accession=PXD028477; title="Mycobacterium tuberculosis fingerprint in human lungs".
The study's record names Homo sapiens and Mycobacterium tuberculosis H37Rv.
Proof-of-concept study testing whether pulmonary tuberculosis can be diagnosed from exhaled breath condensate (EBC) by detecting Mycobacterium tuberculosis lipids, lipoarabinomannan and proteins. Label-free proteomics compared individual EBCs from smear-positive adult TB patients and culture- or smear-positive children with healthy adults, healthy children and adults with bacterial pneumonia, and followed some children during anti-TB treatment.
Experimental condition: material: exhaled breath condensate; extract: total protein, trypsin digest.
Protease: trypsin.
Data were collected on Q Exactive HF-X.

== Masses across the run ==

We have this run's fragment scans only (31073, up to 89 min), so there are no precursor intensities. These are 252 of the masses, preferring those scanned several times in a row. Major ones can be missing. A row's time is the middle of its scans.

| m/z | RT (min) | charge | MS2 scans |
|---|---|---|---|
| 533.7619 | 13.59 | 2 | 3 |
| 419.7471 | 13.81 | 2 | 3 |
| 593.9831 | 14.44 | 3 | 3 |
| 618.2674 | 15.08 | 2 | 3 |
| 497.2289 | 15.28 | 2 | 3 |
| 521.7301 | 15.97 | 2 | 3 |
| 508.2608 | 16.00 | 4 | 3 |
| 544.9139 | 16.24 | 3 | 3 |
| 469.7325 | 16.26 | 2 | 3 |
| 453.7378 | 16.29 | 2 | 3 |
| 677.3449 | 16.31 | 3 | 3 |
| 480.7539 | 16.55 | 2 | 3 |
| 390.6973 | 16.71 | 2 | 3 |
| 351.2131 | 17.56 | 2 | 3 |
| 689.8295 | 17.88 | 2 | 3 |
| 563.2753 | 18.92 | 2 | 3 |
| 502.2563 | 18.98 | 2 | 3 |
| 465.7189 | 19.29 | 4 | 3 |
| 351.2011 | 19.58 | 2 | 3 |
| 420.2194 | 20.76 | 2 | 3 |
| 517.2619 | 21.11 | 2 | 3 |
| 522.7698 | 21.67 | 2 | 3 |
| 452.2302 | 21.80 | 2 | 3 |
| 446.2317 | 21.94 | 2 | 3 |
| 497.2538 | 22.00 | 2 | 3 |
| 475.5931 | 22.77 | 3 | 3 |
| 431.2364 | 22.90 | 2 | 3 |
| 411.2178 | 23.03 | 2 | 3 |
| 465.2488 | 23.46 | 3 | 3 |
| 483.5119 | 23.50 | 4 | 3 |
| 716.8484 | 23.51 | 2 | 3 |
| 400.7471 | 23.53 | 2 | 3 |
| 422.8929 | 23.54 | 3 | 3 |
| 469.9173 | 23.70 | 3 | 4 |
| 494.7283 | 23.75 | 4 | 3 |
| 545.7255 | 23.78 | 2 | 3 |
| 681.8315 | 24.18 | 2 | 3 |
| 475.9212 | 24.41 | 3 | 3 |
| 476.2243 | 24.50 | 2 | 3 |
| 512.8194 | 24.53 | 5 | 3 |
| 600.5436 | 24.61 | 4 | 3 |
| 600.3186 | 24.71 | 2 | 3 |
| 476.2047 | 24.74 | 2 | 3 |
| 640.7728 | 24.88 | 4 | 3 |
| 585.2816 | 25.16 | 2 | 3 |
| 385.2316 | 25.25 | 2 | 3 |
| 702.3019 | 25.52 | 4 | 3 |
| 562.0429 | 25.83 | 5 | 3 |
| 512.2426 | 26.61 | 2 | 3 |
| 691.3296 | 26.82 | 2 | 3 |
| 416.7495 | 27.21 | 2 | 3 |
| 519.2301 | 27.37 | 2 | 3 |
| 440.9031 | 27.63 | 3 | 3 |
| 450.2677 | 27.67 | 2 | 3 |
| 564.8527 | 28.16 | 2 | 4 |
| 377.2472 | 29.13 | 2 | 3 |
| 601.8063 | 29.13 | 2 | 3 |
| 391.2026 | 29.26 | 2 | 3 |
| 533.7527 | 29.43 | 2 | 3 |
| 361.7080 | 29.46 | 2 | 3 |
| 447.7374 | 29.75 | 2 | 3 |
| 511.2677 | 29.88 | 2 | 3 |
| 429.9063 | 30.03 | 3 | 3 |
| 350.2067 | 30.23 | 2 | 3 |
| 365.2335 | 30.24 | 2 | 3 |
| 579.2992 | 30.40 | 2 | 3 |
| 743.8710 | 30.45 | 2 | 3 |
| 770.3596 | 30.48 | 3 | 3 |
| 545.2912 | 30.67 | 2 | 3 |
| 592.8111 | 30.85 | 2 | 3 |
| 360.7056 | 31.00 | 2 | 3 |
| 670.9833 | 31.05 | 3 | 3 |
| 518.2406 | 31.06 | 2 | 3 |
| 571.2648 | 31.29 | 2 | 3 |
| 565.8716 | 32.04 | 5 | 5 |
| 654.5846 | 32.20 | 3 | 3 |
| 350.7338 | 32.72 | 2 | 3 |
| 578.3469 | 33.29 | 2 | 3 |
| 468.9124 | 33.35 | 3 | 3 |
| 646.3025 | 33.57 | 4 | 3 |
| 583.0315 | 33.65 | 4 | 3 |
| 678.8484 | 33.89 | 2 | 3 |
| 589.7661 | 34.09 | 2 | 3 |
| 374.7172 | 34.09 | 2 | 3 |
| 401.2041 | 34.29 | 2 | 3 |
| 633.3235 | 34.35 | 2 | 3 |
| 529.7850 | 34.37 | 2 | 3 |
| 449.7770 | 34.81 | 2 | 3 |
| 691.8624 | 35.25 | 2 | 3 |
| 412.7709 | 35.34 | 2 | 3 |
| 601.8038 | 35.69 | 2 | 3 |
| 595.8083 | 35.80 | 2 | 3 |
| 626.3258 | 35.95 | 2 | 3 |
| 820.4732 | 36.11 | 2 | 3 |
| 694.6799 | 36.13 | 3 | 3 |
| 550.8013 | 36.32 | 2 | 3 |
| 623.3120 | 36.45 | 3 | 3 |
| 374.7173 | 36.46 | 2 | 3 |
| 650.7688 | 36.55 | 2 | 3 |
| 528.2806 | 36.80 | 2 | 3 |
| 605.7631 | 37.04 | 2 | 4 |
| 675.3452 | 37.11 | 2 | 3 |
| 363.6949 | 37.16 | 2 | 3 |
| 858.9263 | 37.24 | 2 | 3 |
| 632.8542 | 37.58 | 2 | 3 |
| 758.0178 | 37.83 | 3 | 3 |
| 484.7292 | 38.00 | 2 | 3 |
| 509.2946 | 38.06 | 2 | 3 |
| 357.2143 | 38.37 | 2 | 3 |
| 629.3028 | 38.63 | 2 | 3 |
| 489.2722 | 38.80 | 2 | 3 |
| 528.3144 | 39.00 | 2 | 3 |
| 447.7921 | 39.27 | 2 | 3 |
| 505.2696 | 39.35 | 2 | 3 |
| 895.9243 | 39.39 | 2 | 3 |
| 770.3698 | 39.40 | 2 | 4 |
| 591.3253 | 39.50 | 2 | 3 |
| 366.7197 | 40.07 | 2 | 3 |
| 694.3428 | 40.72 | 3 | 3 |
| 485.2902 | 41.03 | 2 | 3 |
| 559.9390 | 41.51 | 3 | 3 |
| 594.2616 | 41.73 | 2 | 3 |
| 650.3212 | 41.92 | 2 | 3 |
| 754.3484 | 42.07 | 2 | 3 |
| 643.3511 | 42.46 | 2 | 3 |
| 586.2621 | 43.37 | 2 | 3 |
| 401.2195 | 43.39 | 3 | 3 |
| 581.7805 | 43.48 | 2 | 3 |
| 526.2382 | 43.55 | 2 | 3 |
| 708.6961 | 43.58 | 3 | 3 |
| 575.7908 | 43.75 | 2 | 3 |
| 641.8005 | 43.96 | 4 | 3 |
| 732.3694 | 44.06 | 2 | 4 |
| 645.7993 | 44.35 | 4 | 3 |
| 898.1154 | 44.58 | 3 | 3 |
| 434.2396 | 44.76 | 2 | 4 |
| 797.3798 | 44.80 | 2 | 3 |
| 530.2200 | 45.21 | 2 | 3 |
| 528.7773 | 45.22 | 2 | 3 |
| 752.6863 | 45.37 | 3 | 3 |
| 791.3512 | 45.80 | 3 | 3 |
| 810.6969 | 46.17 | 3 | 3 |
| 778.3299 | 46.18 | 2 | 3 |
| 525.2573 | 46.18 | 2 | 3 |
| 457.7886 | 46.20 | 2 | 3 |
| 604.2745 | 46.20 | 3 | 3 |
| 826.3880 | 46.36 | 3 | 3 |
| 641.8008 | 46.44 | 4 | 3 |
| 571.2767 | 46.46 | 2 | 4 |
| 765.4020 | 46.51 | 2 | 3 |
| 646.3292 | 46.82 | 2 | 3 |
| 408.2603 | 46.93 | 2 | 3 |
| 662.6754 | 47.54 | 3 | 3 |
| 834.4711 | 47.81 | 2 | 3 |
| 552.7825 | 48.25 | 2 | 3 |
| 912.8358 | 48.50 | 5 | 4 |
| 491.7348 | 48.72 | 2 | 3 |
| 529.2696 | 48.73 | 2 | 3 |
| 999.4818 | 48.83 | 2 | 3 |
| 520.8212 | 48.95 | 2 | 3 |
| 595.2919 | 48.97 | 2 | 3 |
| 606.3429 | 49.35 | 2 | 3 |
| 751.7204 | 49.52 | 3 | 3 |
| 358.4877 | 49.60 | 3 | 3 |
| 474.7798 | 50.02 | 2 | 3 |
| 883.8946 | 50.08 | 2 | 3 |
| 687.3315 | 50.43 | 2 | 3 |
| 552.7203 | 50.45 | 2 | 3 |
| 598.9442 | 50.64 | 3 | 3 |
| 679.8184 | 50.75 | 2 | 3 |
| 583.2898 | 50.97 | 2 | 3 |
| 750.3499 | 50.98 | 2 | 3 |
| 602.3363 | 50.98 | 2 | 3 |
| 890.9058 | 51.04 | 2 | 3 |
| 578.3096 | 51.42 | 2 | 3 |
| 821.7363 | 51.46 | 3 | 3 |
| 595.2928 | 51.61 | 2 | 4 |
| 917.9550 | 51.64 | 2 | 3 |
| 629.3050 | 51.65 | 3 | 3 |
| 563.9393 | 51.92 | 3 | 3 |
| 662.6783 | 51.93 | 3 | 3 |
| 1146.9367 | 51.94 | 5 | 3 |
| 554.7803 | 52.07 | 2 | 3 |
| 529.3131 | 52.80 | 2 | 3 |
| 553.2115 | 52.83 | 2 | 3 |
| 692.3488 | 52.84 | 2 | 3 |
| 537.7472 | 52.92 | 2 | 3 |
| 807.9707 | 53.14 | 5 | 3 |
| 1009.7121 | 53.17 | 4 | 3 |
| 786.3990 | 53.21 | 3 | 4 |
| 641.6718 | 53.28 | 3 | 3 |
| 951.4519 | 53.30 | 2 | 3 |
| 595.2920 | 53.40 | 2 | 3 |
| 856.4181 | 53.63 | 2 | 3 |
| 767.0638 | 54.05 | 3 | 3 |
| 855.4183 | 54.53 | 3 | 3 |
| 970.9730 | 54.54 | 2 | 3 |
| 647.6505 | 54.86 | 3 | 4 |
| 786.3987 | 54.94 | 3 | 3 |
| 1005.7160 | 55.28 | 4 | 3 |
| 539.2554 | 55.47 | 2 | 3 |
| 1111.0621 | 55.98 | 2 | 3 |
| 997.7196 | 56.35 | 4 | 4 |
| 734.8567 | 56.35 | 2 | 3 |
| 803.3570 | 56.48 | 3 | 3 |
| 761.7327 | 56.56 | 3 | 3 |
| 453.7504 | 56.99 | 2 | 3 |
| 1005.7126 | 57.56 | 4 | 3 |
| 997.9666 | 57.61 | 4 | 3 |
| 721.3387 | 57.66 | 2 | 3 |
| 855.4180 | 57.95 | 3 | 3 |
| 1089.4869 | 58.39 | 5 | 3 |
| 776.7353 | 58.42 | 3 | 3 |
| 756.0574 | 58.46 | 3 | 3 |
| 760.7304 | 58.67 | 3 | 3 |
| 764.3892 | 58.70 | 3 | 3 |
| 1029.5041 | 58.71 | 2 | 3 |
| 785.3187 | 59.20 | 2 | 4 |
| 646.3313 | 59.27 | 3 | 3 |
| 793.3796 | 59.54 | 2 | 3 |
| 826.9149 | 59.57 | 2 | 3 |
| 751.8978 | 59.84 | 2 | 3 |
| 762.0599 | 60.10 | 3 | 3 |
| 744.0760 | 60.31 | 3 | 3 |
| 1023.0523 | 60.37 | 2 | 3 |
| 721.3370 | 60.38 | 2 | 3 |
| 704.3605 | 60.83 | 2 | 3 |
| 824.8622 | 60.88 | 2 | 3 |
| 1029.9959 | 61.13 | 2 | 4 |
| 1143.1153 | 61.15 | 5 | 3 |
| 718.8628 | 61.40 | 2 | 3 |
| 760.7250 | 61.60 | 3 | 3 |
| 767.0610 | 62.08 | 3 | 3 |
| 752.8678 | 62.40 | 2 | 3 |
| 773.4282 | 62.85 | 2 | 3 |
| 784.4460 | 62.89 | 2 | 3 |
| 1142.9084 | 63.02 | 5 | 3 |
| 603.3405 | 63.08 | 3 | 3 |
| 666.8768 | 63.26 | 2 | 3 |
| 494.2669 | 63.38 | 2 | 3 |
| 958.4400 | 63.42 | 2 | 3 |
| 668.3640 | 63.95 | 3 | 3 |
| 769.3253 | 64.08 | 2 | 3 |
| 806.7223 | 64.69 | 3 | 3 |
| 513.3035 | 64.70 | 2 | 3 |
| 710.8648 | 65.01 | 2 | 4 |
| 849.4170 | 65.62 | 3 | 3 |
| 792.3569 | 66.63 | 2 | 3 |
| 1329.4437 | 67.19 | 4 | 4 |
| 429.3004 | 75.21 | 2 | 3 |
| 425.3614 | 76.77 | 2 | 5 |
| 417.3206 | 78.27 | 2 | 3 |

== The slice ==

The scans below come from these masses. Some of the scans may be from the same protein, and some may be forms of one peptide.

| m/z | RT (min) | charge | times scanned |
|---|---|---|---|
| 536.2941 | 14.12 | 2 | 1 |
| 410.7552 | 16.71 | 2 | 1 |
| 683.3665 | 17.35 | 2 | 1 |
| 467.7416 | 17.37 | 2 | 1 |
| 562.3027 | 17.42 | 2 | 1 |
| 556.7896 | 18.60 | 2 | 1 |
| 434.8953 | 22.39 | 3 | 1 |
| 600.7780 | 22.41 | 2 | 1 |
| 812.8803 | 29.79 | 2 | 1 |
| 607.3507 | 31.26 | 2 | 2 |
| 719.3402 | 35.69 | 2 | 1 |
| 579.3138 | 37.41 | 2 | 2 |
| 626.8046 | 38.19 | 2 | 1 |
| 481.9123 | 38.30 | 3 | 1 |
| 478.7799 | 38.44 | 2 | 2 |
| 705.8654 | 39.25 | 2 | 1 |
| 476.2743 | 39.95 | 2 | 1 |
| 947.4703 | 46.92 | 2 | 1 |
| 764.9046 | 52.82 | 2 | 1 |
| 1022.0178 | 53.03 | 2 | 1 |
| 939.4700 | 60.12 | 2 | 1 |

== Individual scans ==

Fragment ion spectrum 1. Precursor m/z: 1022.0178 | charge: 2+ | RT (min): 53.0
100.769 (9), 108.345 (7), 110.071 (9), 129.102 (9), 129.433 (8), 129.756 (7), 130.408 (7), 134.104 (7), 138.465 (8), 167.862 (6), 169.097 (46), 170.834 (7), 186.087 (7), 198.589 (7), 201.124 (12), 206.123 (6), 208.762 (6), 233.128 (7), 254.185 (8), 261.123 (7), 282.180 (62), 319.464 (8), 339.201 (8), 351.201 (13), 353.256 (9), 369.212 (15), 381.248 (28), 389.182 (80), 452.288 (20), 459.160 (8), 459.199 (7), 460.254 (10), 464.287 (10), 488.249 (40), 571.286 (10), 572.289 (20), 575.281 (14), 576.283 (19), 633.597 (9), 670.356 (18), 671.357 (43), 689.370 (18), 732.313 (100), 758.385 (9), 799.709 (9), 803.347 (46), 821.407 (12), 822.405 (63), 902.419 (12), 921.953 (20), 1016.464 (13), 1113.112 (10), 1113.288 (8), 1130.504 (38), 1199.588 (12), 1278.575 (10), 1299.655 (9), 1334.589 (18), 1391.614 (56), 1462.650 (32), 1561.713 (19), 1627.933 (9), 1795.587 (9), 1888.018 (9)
Best match: SIPAIVAGGFGGGGVAPSGGGDDK (confidence 0.90)
Source protein: NAD(P) transhydrogenase subunit beta (pntB, P96834, Mycobacterium tuberculosis)
Peaks accounted for: {"129.102": "y1-H2O", "186.087": "int(AGG)", "201.124": "b2", "282.180": "int(IPA)", "351.201": "b4-H2O", "369.212": "b4", "381.248": "int(PAIV)", "452.288": "int(PAIVA)", "464.287": "b5-H2O", "732.313": "y8", "803.347": "y9", "902.419": "y10", "921.953": "y22^2+", "1016.464": "y12", "1130.504": "y14", "1334.589": "y16", "1391.614": "y17", "1462.650": "y18", "1561.713": "y19"}

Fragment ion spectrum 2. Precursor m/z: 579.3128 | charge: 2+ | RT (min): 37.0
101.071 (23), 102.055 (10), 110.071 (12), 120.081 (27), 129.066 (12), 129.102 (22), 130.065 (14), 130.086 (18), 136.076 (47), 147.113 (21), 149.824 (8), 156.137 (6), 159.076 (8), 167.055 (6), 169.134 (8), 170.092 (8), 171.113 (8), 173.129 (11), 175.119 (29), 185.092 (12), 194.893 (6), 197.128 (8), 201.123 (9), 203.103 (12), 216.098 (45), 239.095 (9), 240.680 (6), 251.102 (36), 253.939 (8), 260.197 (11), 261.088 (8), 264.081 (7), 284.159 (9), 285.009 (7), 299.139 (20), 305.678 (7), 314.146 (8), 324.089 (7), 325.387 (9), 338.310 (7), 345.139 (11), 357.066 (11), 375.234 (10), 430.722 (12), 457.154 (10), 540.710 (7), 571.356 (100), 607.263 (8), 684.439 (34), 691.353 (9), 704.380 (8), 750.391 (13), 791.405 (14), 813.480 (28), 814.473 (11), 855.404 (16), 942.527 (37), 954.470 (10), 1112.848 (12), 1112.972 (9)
Best match: TNEELPVSLR (confidence 0.99)
Source protein: Baeyer-Villiger monooxygenase (Rv3049c, I6Y2E2, Mycobacterium tuberculosis)
Peaks accounted for: {"102.055": "E immonium", "175.119": "y1", "216.098": "b2", "284.159": "int(PVS)", "345.139": "b3", "375.234": "y3", "457.154": "b4-NH3", "571.356": "y5", "684.439": "y6", "813.480": "y7", "942.527": "y8"}

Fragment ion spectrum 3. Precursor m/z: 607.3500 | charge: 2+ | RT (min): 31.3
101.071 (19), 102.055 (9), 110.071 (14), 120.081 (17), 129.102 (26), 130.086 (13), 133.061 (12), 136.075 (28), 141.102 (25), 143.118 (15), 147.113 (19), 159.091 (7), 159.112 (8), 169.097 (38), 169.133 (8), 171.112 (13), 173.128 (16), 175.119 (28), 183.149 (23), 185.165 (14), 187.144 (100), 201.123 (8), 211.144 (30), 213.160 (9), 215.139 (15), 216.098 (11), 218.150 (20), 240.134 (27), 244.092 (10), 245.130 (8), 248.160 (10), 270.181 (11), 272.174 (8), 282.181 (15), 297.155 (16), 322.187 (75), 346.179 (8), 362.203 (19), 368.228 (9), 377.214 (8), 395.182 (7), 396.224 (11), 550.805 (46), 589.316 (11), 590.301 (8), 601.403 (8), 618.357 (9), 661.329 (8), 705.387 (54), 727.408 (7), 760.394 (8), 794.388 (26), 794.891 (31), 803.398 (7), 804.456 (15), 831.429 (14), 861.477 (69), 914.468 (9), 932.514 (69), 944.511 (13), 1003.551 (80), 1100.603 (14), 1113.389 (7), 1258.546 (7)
Best match: LPAAGVSLQTTR (confidence 0.99)
Source protein: Putative trans-acting enoyl reductase Rv2449c (Rv2449c, O53176, Mycobacterium tuberculosis)
Peaks accounted for: {"101.071": "Q immonium", "175.119": "y1", "183.149": "a2", "211.144": "b2", "240.134": "int(PAA)", "282.181": "b3", "297.155": "int(PAAG)", "377.214": "y3", "396.224": "int(PAAGV)", "550.805": "y11^2+", "618.357": "y5", "705.387": "y6", "804.456": "y7", "861.477": "y8", "932.514": "y9", "1003.551": "y10", "1100.603": "y11"}

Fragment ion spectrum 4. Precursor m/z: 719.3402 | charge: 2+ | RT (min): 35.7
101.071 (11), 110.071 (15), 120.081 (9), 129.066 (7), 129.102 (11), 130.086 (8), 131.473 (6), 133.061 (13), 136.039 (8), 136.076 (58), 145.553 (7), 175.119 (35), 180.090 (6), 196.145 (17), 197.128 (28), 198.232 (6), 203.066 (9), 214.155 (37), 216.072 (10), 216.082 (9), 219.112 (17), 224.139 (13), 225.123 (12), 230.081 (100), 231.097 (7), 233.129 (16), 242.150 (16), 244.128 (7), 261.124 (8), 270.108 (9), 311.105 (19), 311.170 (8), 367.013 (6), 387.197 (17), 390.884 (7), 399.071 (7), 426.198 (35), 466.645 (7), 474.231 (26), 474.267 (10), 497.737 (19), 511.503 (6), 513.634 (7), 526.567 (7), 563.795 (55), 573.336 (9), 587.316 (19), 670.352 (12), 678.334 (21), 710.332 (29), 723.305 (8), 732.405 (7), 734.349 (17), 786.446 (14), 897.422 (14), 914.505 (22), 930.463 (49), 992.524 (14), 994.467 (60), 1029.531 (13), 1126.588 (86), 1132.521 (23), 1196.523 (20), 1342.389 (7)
Best match: QLSDPYM(+15.99)LSPDR (confidence 0.99)
Source protein: Putative trans-acting enoyl reductase Rv2449c (Rv2449c, O53176, Mycobacterium tuberculosis)
Peaks accounted for: {"101.071": "a1", "136.076": "Y immonium", "175.119": "y1", "214.155": "a2", "224.139": "b2-H2O", "225.123": "b2-NH3", "242.150": "b2", "311.170": "b3-H2O", "387.197": "y3", "426.198": "b4-H2O", "474.231": "y4", "497.737": "y8^2+", "587.316": "y5", "670.352": "y6-CH4SO", "710.332": "p-H2O^2+", "734.349": "y6", "897.422": "y7", "930.463": "y8-CH4SO", "994.467": "y8", "1132.521": "y10-CH4SO", "1196.523": "y10"}

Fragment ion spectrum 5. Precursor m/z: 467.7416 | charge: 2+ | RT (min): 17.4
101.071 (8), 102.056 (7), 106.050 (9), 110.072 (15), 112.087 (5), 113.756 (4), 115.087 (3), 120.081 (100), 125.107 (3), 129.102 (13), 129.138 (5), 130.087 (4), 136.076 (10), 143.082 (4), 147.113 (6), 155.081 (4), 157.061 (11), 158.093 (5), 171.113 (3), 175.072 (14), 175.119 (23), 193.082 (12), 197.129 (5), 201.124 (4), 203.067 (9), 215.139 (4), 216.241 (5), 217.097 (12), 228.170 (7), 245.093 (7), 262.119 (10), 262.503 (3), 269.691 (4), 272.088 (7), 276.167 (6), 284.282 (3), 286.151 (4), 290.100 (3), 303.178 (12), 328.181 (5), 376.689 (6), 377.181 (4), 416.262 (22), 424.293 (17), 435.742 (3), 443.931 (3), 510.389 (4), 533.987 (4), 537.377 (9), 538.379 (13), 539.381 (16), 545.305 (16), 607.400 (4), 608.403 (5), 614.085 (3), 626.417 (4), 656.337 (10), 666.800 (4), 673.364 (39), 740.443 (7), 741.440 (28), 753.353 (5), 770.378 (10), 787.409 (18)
Best match: FNQELQR (confidence 0.99)
Source protein: Baeyer-Villiger monooxygenase (Rv3049c, I6Y2E2, Mycobacterium tuberculosis)
Peaks accounted for: {"101.071": "Q immonium", "102.056": "E immonium", "112.087": "R-NH3 immonium", "120.081": "F immonium", "158.093": "y1-NH3", "175.119": "y1", "245.093": "b2-NH3", "262.119": "b2", "286.151": "y2-NH3", "303.178": "y2", "328.181": "y5-H2O^2+", "416.262": "y3", "545.305": "y4", "656.337": "y5-NH3", "673.364": "y5", "770.378": "y6-NH3", "787.409": "y6"}

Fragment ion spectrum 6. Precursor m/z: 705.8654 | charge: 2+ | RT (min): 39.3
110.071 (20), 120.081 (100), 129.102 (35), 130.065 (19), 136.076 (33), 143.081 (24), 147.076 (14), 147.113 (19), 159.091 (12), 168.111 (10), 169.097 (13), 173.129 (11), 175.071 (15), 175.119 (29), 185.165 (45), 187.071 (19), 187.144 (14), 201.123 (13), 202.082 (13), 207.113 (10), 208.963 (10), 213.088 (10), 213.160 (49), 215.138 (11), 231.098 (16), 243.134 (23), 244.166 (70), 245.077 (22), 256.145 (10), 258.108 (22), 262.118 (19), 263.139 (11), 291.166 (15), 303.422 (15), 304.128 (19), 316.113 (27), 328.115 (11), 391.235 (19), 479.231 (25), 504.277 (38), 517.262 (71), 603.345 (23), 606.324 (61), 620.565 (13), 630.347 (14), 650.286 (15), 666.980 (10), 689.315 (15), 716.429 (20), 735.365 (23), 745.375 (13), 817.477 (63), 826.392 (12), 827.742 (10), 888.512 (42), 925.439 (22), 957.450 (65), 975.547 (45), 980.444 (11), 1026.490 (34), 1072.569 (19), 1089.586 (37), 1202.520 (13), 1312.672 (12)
Best match: SSFNSATLVTVER (confidence 0.99)
Source protein: Iron-sulfur cluster assembly SufBD family protein Rv1462 (Rv1462, P9WFP5, Mycobacterium tuberculosis) (or a close relative)
Peaks accounted for: {"120.081": "F immonium", "147.076": "a2", "175.071": "b2", "175.119": "y1", "304.128": "b3-H2O", "504.277": "y4", "603.345": "y5", "716.429": "y6", "817.477": "y7", "888.512": "y8", "975.547": "y9", "1072.569": "y10-NH3", "1089.586": "y10"}

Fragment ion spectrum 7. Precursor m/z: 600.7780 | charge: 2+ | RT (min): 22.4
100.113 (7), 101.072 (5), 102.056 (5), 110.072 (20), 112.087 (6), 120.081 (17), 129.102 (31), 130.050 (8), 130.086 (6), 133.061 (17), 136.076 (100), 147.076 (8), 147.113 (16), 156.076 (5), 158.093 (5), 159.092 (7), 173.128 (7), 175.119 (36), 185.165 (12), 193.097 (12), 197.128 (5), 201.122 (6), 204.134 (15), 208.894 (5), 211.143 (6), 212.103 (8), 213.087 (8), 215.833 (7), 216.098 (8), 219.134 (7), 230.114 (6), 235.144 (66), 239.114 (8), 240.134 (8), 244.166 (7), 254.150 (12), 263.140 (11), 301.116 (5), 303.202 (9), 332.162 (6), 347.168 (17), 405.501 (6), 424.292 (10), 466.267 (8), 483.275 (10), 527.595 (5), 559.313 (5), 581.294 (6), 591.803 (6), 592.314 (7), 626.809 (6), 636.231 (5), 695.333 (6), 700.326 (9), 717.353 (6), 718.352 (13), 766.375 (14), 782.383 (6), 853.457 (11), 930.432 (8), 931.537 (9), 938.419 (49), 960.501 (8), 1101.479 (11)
Best match: VYGDANDYVGK (confidence 0.99)
Source protein: Glutamate synthase [NADPH] large chain (gltB, P96218, Mycobacterium tuberculosis)
Peaks accounted for: {"129.102": "y1-H2O", "130.086": "y1-NH3", "136.076": "Y immonium", "147.113": "y1", "204.134": "y2", "235.144": "a2", "263.140": "b2", "301.116": "int(DAN)", "303.202": "y3", "466.267": "y4", "581.294": "y5", "695.333": "y6", "766.375": "y7", "938.419": "y9", "1101.479": "y10"}

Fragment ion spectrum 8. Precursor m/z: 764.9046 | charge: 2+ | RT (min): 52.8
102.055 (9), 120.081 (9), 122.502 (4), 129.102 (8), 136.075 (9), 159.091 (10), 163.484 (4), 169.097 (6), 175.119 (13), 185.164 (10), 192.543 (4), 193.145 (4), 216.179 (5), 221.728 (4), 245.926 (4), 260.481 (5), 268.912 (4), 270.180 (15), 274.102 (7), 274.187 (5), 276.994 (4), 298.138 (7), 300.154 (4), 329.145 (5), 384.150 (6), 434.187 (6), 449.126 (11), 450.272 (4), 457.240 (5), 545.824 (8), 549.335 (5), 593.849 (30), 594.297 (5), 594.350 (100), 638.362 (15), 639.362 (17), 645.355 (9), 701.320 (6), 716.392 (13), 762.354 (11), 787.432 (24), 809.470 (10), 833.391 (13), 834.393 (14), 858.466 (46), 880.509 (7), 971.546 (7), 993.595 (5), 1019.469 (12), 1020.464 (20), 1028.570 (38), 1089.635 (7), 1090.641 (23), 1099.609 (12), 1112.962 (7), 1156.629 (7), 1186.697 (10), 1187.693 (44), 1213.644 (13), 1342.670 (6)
Best match: VSEGGAGLAAALEEVR (confidence 0.99)
Source protein: Glutamate synthase [NADPH] large chain (gltB, P96218, Mycobacterium tuberculosis)
Peaks accounted for: {"102.055": "E immonium", "169.097": "b2-H2O", "175.119": "y1", "274.187": "y2", "298.138": "b3-H2O", "645.355": "y5", "716.392": "y6", "787.432": "y7", "858.466": "y8", "971.546": "y9", "1028.570": "y10", "1099.609": "y11", "1156.629": "y12", "1213.644": "y13"}
Likely interfering peptide: TGDSFWAAADQMAR (2+, m/z 763.84): b3 274.102, y7 762.354, y8 833.391, y9 1019.469

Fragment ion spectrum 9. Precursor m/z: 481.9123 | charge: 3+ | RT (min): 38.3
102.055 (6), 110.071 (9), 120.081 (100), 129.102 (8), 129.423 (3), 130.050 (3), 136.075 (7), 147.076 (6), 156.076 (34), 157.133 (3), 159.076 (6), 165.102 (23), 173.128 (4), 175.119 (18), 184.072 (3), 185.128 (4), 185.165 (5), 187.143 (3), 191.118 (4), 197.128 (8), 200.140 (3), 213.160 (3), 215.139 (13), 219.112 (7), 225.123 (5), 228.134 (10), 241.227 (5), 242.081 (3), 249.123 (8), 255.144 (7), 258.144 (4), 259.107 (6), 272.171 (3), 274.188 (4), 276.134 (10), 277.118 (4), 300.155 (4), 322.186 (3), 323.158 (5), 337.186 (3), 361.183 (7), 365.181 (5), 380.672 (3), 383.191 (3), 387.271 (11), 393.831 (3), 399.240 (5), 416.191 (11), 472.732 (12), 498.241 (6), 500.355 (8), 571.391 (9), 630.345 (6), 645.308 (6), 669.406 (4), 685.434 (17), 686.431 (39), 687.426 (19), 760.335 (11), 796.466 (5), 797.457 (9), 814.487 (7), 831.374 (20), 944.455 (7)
Best match: ELTGVIADFHGER (confidence 0.99)
Source protein: Uncharacterized HTH-type transcriptional regulator Rv1830 (Rv1830, P9WME5, Mycobacterium tuberculosis)
Peaks accounted for: {"102.055": "a1", "110.071": "H immonium", "120.081": "F immonium", "157.133": "int(IA-CO)", "159.076": "int(TG)", "175.119": "y1", "185.128": "int(IA)", "185.165": "int(VI-CO)", "213.160": "int(VI)", "215.139": "a2", "225.123": "b2-H2O", "258.144": "int(TGV)", "300.155": "int(IAD)", "323.158": "y5^2+", "361.183": "y3", "380.672": "y6^2+", "383.191": "b4-H2O", "416.191": "y7^2+", "472.732": "y8^2+", "498.241": "y4", "645.308": "y5", "760.335": "y6", "831.374": "y7", "944.455": "y8"}
Likely interfering peptide: FQNALLVR (2+, m/z 480.79): y2 274.188, b2 276.134, y3 387.271, y4 500.355, y5 571.391, y6 685.434

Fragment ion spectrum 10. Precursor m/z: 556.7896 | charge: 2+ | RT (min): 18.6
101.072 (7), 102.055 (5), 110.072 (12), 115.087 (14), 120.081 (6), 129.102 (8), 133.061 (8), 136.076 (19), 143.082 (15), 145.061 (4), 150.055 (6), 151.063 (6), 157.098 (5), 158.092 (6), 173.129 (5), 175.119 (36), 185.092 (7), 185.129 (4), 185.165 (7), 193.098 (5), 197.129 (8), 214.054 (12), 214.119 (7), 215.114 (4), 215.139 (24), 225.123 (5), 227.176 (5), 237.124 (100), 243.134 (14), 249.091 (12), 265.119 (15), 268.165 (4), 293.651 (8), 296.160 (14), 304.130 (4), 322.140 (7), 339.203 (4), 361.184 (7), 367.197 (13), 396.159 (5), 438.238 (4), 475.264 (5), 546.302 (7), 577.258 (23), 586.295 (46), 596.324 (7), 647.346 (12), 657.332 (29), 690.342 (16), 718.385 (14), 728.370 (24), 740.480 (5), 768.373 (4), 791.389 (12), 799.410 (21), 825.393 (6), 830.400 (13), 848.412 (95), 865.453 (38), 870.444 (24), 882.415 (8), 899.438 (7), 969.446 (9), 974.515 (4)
Best match: ELAAAAPAGADR (confidence 0.99)
Source protein: Small ribosomal subunit protein uS3 (rpsC, P9WH37, Mycobacterium tuberculosis)
Peaks accounted for: {"102.055": "a1", "158.092": "y1-NH3", "175.119": "y1", "214.119": "int(AAA)", "215.139": "a2", "225.123": "b2-H2O", "243.134": "b2", "293.651": "y6^2+", "296.160": "b3-H2O", "361.184": "y3", "367.197": "b4-H2O", "438.238": "b5-H2O", "586.295": "y6", "657.332": "y7", "728.370": "y8", "799.410": "y9", "870.444": "y10"}

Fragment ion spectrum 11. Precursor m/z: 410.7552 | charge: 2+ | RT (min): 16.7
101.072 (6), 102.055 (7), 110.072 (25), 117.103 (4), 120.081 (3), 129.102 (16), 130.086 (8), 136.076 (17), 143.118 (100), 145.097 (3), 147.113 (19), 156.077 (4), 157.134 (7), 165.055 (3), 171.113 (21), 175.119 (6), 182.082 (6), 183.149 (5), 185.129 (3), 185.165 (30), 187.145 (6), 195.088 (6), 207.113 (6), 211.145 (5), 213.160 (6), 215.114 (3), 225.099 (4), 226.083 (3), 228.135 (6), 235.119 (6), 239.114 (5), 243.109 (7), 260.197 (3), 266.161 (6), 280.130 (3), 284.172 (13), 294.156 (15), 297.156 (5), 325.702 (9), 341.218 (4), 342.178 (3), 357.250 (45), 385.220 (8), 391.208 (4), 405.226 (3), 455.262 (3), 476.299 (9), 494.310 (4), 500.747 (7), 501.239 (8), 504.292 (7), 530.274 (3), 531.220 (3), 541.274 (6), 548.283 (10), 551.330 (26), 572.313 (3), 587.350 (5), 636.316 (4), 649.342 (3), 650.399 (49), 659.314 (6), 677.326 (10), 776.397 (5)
Best match: GIVGHPIK (confidence 0.99)
Source protein: ATP synthase subunit a (atpB, P9WPV7, Mycobacterium tuberculosis)
Peaks accounted for: {"110.072": "H immonium", "129.102": "y1-H2O", "130.086": "y1-NH3", "143.118": "a2", "147.113": "y1", "171.113": "b2", "183.149": "int(PI-CO)", "195.088": "int(GH)", "211.145": "int(PI)", "235.119": "int(HP)", "260.197": "y2", "294.156": "int(VGH)", "325.702": "y6^2+", "357.250": "y3", "391.208": "int(VGHP)", "405.226": "int(GHPI)", "476.299": "y4-H2O", "494.310": "y4", "551.330": "y5", "650.399": "y6"}
Likely interfering peptide: LVQNVEYTHK (3+, m/z 410.89): b2 213.160, y2 284.172, b3 341.218, y3 385.220, b4 455.262, y4 548.283, y5 677.326, y6 776.397

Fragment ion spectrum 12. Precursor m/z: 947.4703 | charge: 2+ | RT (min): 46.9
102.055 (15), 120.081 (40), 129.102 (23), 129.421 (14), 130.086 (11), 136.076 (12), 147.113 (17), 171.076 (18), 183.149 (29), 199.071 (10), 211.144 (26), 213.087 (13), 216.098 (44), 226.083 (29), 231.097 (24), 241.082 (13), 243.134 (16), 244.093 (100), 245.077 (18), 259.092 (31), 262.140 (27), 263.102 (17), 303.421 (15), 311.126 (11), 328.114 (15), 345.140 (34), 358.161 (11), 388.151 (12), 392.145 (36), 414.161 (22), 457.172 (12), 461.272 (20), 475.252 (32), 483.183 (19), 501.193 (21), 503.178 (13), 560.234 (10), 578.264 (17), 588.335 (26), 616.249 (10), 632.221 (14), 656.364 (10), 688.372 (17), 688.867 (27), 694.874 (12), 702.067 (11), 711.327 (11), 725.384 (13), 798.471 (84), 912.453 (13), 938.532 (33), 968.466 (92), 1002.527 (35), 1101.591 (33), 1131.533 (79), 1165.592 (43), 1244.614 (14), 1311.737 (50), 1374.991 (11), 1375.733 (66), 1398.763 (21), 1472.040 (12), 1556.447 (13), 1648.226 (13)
Best match: NETSSPIYGM(+15.99)PILNVDK (confidence 0.99)
Source protein: NAD(P) transhydrogenase subunit beta (pntB, P96834, Mycobacterium tuberculosis)
Peaks accounted for: {"102.055": "E immonium", "129.102": "y1-H2O", "130.086": "y1-NH3", "136.076": "Y immonium", "147.113": "y1", "183.149": "int(PI-CO)", "211.144": "int(PI)", "213.087": "int(ET-H2O)", "216.098": "a2", "226.083": "b2-H2O", "231.097": "int(ET)", "244.093": "b2", "262.140": "y2", "328.114": "b3-NH3", "345.140": "b3", "414.161": "b4-H2O", "475.252": "y4", "501.193": "b5-H2O", "578.264": "int(PIYGM(+15.99))", "588.335": "y5", "688.372": "y12^2+", "711.327": "b7-H2O", "798.471": "y7", "938.532": "y9-CH4SO", "1002.527": "y9", "1101.591": "y10-CH4SO", "1165.592": "y10", "1311.737": "y12-CH4SO", "1375.733": "y12", "1398.763": "y13-CH4SO"}

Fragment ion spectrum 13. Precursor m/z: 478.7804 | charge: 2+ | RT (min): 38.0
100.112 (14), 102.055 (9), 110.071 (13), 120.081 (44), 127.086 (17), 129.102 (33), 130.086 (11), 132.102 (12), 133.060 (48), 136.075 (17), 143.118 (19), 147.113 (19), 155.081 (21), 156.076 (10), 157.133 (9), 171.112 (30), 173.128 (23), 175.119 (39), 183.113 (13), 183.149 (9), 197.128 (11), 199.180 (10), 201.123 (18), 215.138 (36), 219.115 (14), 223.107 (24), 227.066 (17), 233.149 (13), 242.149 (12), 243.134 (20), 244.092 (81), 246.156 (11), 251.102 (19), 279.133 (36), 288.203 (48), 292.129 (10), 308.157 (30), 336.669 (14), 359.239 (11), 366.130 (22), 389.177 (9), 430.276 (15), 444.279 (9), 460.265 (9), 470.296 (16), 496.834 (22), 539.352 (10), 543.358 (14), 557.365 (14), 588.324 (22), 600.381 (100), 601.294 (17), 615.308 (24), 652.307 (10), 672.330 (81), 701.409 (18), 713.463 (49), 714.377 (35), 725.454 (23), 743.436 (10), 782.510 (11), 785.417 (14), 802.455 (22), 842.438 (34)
Best match: DQIGLAIAR (confidence 0.99)
Source protein: Conserved protein (Rv0546c, O06412, Mycobacterium tuberculosis)
Peaks accounted for: {"175.119": "y1", "227.066": "b2-NH3", "242.149": "int(GLA)", "244.092": "b2", "246.156": "y2", "359.239": "y3", "430.276": "y4", "543.358": "y5", "600.381": "y6", "713.463": "y7"}
Likely interfering peptide: LGLGPDDLR (2+, m/z 478.26): b2 171.112, y2 288.203, y5 615.308, y6 672.330, y7 785.417, y8 842.438

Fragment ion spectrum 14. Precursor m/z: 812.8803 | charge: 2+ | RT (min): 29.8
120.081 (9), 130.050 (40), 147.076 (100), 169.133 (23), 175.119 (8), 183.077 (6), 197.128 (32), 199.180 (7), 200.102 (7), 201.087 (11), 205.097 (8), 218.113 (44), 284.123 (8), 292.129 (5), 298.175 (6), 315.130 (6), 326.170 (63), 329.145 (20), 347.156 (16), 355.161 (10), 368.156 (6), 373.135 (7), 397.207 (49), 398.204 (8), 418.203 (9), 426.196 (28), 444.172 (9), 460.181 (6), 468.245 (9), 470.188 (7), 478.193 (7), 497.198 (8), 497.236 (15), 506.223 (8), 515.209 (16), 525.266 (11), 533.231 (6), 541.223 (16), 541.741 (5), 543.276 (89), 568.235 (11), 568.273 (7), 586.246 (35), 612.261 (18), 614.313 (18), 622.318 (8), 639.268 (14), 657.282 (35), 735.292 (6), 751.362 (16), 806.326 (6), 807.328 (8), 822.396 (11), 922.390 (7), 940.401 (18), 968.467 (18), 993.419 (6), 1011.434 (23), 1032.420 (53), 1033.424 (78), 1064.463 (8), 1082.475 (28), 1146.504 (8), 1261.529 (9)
Best match: AAGGEEAAPDAAAPVEAQ (confidence 0.99)
Source protein: Small ribosomal subunit protein uS3 (rpsC, P9WH37, Mycobacterium tuberculosis)
Peaks accounted for: {"130.050": "y1-NH3", "147.076": "y1", "169.133": "int(PV-CO)", "197.128": "int(PV)", "200.102": "b3", "201.087": "y2-NH3", "218.113": "y2", "284.123": "int(APD)", "315.130": "int(AGGE)", "326.170": "int(PVE)", "329.145": "y3-H2O", "347.156": "y3", "355.161": "int(AAPD)", "368.156": "b5-H2O", "373.135": "int(GGEE)", "397.207": "int(APVE)", "426.196": "int(PDAAA)", "497.198": "b6-H2O", "515.209": "b6", "525.266": "y5-H2O", "543.276": "y5", "568.235": "b7-H2O", "586.246": "b7", "614.313": "y6", "639.268": "b8-H2O", "657.282": "b8", "922.390": "b11-H2O", "940.401": "b11", "968.467": "y10", "993.419": "b12-H2O", "1011.434": "b12", "1064.463": "b13-H2O", "1082.475": "b13"}

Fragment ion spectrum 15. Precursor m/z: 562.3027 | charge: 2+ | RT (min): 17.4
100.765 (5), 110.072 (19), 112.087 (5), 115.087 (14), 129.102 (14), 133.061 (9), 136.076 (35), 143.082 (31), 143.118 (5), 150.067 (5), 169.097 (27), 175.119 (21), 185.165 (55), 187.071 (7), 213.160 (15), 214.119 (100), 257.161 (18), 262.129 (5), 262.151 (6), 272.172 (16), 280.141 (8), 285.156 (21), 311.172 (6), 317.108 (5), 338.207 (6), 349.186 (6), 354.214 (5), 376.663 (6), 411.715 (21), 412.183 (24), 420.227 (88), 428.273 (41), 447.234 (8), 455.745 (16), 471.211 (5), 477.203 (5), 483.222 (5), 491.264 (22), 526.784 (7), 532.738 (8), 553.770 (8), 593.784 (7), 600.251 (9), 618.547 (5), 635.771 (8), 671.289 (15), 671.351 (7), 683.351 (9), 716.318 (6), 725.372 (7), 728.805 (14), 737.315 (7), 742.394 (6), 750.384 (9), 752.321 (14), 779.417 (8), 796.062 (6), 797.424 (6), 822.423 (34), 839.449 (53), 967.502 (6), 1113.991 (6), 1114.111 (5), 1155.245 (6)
Best match: AAAAPAGADRPR (confidence 0.99)
Source protein: Small ribosomal subunit protein uS3 (rpsC, P9WH37, Mycobacterium tuberculosis)
Peaks accounted for: {"112.087": "R-NH3 immonium", "115.087": "a2", "143.082": "b2", "169.097": "int(AP)", "175.119": "y1", "187.071": "int(AD)", "214.119": "b3", "257.161": "a4", "272.172": "y2", "285.156": "b4", "311.172": "int(AAAP)", "411.715": "y8-NH3^2+", "412.183": "int(PAGAD)", "420.227": "y8^2+", "428.273": "y3", "447.234": "y9-NH3^2+", "455.745": "y9^2+", "491.264": "y10^2+", "526.784": "y11^2+", "725.372": "y7-NH3", "742.394": "y7", "822.423": "y8-NH3", "839.449": "y8"}

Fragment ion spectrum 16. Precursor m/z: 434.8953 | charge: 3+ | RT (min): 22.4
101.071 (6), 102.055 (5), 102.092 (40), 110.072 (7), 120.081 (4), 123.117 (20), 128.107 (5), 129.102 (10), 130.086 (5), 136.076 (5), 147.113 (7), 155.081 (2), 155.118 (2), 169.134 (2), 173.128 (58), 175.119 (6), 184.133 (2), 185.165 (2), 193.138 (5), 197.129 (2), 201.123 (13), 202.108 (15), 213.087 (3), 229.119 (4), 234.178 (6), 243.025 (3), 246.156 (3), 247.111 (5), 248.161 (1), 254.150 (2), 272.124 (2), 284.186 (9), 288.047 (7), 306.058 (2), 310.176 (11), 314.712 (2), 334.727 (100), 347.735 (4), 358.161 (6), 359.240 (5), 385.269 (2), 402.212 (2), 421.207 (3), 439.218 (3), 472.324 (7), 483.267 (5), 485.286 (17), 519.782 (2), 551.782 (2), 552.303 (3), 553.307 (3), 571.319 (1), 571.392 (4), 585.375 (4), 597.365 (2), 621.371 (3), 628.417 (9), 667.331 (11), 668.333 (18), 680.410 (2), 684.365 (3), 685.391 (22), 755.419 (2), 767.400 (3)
Best match: TVGTM(+15.99)LGHELTK (confidence 0.90)
Source protein: Glutamate synthase [NADPH] large chain (gltB, P96218, Mycobacterium tuberculosis)
Peaks accounted for: {"102.055": "E immonium", "110.072": "H immonium", "129.102": "y1-H2O", "130.086": "y1-NH3", "147.113": "y1", "173.128": "a2", "201.123": "b2", "248.161": "y2", "519.782": "y10-CH4SO^2+", "551.782": "y10^2+", "684.365": "y6"}

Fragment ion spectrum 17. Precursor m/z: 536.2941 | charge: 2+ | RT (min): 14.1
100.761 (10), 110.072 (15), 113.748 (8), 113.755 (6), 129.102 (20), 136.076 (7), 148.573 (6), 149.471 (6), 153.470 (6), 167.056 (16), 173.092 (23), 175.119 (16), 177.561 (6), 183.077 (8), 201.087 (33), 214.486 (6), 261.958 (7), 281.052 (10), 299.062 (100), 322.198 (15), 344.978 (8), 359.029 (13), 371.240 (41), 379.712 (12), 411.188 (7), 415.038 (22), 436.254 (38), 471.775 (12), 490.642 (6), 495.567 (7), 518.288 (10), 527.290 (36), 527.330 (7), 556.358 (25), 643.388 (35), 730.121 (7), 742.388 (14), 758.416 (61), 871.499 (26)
Best match: EALDSGKPVR (confidence 0.99)
Source protein: Glutamate synthase [NADPH] large chain (gltB, P96218, Mycobacterium tuberculosis)
Peaks accounted for: {"173.092": "a2", "175.119": "y1", "183.077": "b2-H2O", "201.087": "b2", "322.198": "y6^2+", "371.240": "y3", "379.712": "y7^2+", "411.188": "b4-H2O", "436.254": "y8^2+", "471.775": "y9^2+", "527.290": "p-H2O^2+", "556.358": "y5", "643.388": "y6", "758.416": "y7", "871.499": "y8"}

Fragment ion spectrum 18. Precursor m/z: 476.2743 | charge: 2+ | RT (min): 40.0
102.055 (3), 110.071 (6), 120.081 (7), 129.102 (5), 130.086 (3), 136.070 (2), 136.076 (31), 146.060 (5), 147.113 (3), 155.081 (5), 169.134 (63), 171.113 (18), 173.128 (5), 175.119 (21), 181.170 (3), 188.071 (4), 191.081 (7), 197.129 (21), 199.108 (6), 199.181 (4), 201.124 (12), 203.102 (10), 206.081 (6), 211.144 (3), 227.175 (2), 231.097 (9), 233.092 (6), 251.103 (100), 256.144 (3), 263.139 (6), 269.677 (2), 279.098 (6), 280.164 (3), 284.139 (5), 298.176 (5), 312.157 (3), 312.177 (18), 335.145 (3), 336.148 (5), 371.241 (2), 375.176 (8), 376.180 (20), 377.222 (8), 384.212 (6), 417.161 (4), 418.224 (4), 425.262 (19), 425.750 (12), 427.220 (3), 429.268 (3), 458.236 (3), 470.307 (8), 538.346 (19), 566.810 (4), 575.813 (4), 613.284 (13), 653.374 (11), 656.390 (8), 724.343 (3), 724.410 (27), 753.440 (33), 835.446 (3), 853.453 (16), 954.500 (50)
Best match: TPPWVVPR (confidence 0.99)
Source protein: Baeyer-Villiger monooxygenase (Rv3049c, I6Y2E2, Mycobacterium tuberculosis)
Peaks accounted for: {"171.113": "a2", "175.119": "y1", "199.108": "b2", "371.241": "y3", "377.222": "y6^2+", "425.750": "y7^2+", "470.307": "y4", "656.390": "y5", "753.440": "y6"}

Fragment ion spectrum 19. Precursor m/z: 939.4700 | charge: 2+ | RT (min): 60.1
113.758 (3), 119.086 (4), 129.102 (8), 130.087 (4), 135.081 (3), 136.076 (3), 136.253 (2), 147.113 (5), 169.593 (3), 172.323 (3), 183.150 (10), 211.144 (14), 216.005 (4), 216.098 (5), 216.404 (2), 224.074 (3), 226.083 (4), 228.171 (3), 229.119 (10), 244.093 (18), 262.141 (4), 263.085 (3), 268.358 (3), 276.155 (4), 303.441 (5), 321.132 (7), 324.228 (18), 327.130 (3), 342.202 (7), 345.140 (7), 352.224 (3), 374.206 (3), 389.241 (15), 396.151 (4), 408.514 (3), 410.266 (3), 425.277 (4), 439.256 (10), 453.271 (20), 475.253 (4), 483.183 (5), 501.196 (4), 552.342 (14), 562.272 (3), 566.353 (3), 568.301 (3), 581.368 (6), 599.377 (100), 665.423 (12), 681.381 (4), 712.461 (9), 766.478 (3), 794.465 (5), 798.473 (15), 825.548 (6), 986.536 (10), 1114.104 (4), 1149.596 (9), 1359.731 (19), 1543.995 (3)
Relative to scan 12, this peptide measures about 16.00 Da lighter. The peaks in common include scan 12's b2, b3, y1, y2, y4 and y7. Shifted by that mass: that scan's y9 to 986.536, y10 to 1149.596, y12 to 1359.731.
Best match: NETSSPIYGMPILNVDK (confidence 0.99)
Source protein: NAD(P) transhydrogenase subunit beta (pntB, P96834, Mycobacterium tuberculosis)
Peaks accounted for: {"129.102": "y1-H2O", "130.087": "y1-NH3", "136.076": "Y immonium", "147.113": "y1", "216.098": "a2", "226.083": "b2-H2O", "244.093": "b2", "262.141": "y2", "324.228": "int(PIL)", "327.130": "b3-H2O", "345.140": "b3", "374.206": "int(PIY)", "475.253": "y4", "501.196": "b5-H2O", "562.272": "int(PIYGM)", "798.473": "y7", "986.536": "y9", "1149.596": "y10", "1359.731": "y12"}

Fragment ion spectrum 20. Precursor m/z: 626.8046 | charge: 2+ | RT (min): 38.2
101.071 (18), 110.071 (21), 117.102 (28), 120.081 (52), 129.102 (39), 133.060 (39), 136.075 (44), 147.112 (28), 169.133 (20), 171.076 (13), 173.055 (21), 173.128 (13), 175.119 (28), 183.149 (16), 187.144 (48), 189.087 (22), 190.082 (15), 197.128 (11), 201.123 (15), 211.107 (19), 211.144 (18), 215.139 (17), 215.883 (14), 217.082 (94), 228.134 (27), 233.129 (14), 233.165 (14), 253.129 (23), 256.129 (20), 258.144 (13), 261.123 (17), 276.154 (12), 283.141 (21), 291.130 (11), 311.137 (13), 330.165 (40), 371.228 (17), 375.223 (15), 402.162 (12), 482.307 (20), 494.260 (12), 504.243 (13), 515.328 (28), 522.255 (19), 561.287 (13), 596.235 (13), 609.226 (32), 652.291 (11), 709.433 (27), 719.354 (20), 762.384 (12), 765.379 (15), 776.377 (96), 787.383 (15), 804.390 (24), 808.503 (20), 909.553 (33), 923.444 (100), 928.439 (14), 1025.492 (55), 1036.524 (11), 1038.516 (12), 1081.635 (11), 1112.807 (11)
Best match: TDIFGSAADVEK (confidence 0.99)
Source protein: Glutamate synthase [NADPH] large chain (gltB, P96218, Mycobacterium tuberculosis)
Peaks accounted for: {"120.081": "F immonium", "129.102": "y1-H2O", "147.112": "y1", "189.087": "a2", "217.082": "b2", "258.144": "y2-H2O", "276.154": "y2", "330.165": "b3", "375.223": "y3", "561.287": "y5", "719.354": "y7", "776.377": "y8", "923.444": "y9", "1036.524": "y10"}
Likely interfering peptide: ATTATVQVPIPR (2+, m/z 627.36): y1 175.119, y4 482.307, y6 709.433, y7 808.503, y8 909.553, y10 1081.635

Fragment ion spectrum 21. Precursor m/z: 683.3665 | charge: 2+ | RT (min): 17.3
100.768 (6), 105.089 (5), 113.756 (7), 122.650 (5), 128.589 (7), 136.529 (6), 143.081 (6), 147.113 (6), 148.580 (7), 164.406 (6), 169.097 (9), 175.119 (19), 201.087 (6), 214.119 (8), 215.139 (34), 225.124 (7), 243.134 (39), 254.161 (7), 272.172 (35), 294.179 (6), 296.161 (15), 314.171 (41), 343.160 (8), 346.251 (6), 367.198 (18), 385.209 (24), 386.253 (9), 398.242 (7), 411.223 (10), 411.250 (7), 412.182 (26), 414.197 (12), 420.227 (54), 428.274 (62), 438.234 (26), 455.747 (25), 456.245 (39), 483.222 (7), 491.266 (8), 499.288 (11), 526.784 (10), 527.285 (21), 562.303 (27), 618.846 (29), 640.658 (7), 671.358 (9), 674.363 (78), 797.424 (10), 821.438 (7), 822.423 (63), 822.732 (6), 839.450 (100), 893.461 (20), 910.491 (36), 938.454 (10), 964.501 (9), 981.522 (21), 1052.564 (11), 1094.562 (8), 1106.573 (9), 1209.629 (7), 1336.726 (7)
Against scan 15, the neutral mass is about 242.13 Da heavier. The peaks in common include scan 15's y1, y2, y3, y8, y8^2+, y9^2+, y10^2+ and y11^2+. Shifted by that mass: scan 15's b2 to 385.209 (b4 here), b3 to 456.245 (b5 here), b4 to 527.285 (b6 here).
Best match: ELAAAAPAGADRPR (confidence 0.99)
Source protein: Small ribosomal subunit protein uS3 (rpsC, P9WH37, Mycobacterium tuberculosis)
Peaks accounted for: {"143.081": "int(AA)", "169.097": "int(AP)", "175.119": "y1", "214.119": "int(AAA)", "215.139": "a2", "225.124": "b2-H2O", "243.134": "b2", "254.161": "y2-H2O", "272.172": "y2", "296.161": "b3-H2O", "314.171": "b3", "367.198": "b4-H2O", "385.209": "b4", "411.223": "y8-H2O^2+", "411.250": "y3-NH3", "412.182": "int(PAGAD)", "420.227": "y8^2+", "428.274": "y3", "438.234": "b5-H2O", "455.747": "y9^2+", "456.245": "b5", "491.266": "y10^2+", "499.288": "a6", "526.784": "y11^2+", "527.285": "b6", "562.303": "y12^2+", "618.846": "y13^2+", "671.358": "y6", "674.363": "p-H2O^2+", "821.438": "y8-H2O", "822.423": "y8-NH3", "839.450": "y8", "893.461": "y9-NH3", "910.491": "y9", "938.454": "b11", "964.501": "y10-NH3", "981.522": "y10", "1052.564": "y11", "1094.562": "b12", "1106.573": "y12-NH3"}

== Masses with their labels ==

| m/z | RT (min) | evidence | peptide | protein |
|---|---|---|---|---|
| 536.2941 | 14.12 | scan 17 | EALDSGKPVR | gltB |
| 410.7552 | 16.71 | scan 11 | GIVGHPIK | atpB |
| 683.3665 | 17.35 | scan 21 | ELAAAAPAGADRPR | rpsC |
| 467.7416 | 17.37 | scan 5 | FNQELQR | Baeyer-Villiger monooxygenase (I6Y2E2) |
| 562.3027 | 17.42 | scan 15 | AAAAPAGADRPR | rpsC |
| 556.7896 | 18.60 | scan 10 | ELAAAAPAGADR | rpsC |
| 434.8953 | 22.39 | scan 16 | TVGTM(+15.99)LGHELTK | gltB |
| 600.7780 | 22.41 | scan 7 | VYGDANDYVGK | gltB |
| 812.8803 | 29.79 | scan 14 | AAGGEEAAPDAAAPVEAQ | rpsC |
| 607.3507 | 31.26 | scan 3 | LPAAGVSLQTTR | Rv2449c |
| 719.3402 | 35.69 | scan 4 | QLSDPYM(+15.99)LSPDR | Rv2449c |
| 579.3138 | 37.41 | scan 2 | TNEELPVSLR | Baeyer-Villiger monooxygenase (I6Y2E2) |
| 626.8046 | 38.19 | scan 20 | TDIFGSAADVEK | gltB |
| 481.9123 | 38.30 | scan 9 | ELTGVIADFHGER | Rv1830 |
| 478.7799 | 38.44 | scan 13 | DQIGLAIAR | Conserved protein (O06412) |
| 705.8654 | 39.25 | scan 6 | SSFNSATLVTVER | Rv1462 (or a close relative) |
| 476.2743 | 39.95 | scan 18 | TPPWVVPR | Baeyer-Villiger monooxygenase (I6Y2E2) |
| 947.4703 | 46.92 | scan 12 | NETSSPIYGM(+15.99)PILNVDK | pntB |
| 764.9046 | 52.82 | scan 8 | VSEGGAGLAAALEEVR | gltB |
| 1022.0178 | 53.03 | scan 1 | SIPAIVAGGFGGGGVAPSGGGDDK | pntB |
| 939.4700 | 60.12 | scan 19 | NETSSPIYGMPILNVDK | pntB |

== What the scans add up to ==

- Scans 1, 12 and 19: 2 peptides of NAD(P) transhydrogenase subunit beta (pntB, P96834, Mycobacterium tuberculosis). These scans cover residues 276-299 and 410-426 of its 475 residues.
- Scans 2, 5 and 18: 3 peptides of Baeyer-Villiger monooxygenase (Rv3049c, I6Y2E2, Mycobacterium tuberculosis). These scans cover residues 219-236 and 452-458 of its 524 residues.
- Scans 3 and 4: 2 peptides of Putative trans-acting enoyl reductase Rv2449c (Rv2449c, O53176, Mycobacterium tuberculosis). These scans cover residues 204-215 and 405-416 of its 419 residues.
- Scans 7, 8, 16, 17 and 20: 5 peptides of Glutamate synthase [NADPH] large chain (gltB, P96218, Mycobacterium tuberculosis). These scans cover residues 271-282, 601-616, 1258-1267, 1278-1289 and 1325-1335 of its 1527 residues.
- Scans 10, 14, 15 and 21: 4 peptides of Small ribosomal subunit protein uS3 (rpsC, P9WH37, Mycobacterium tuberculosis). These scans cover residues 213-226 and 253-270 of its 274 residues.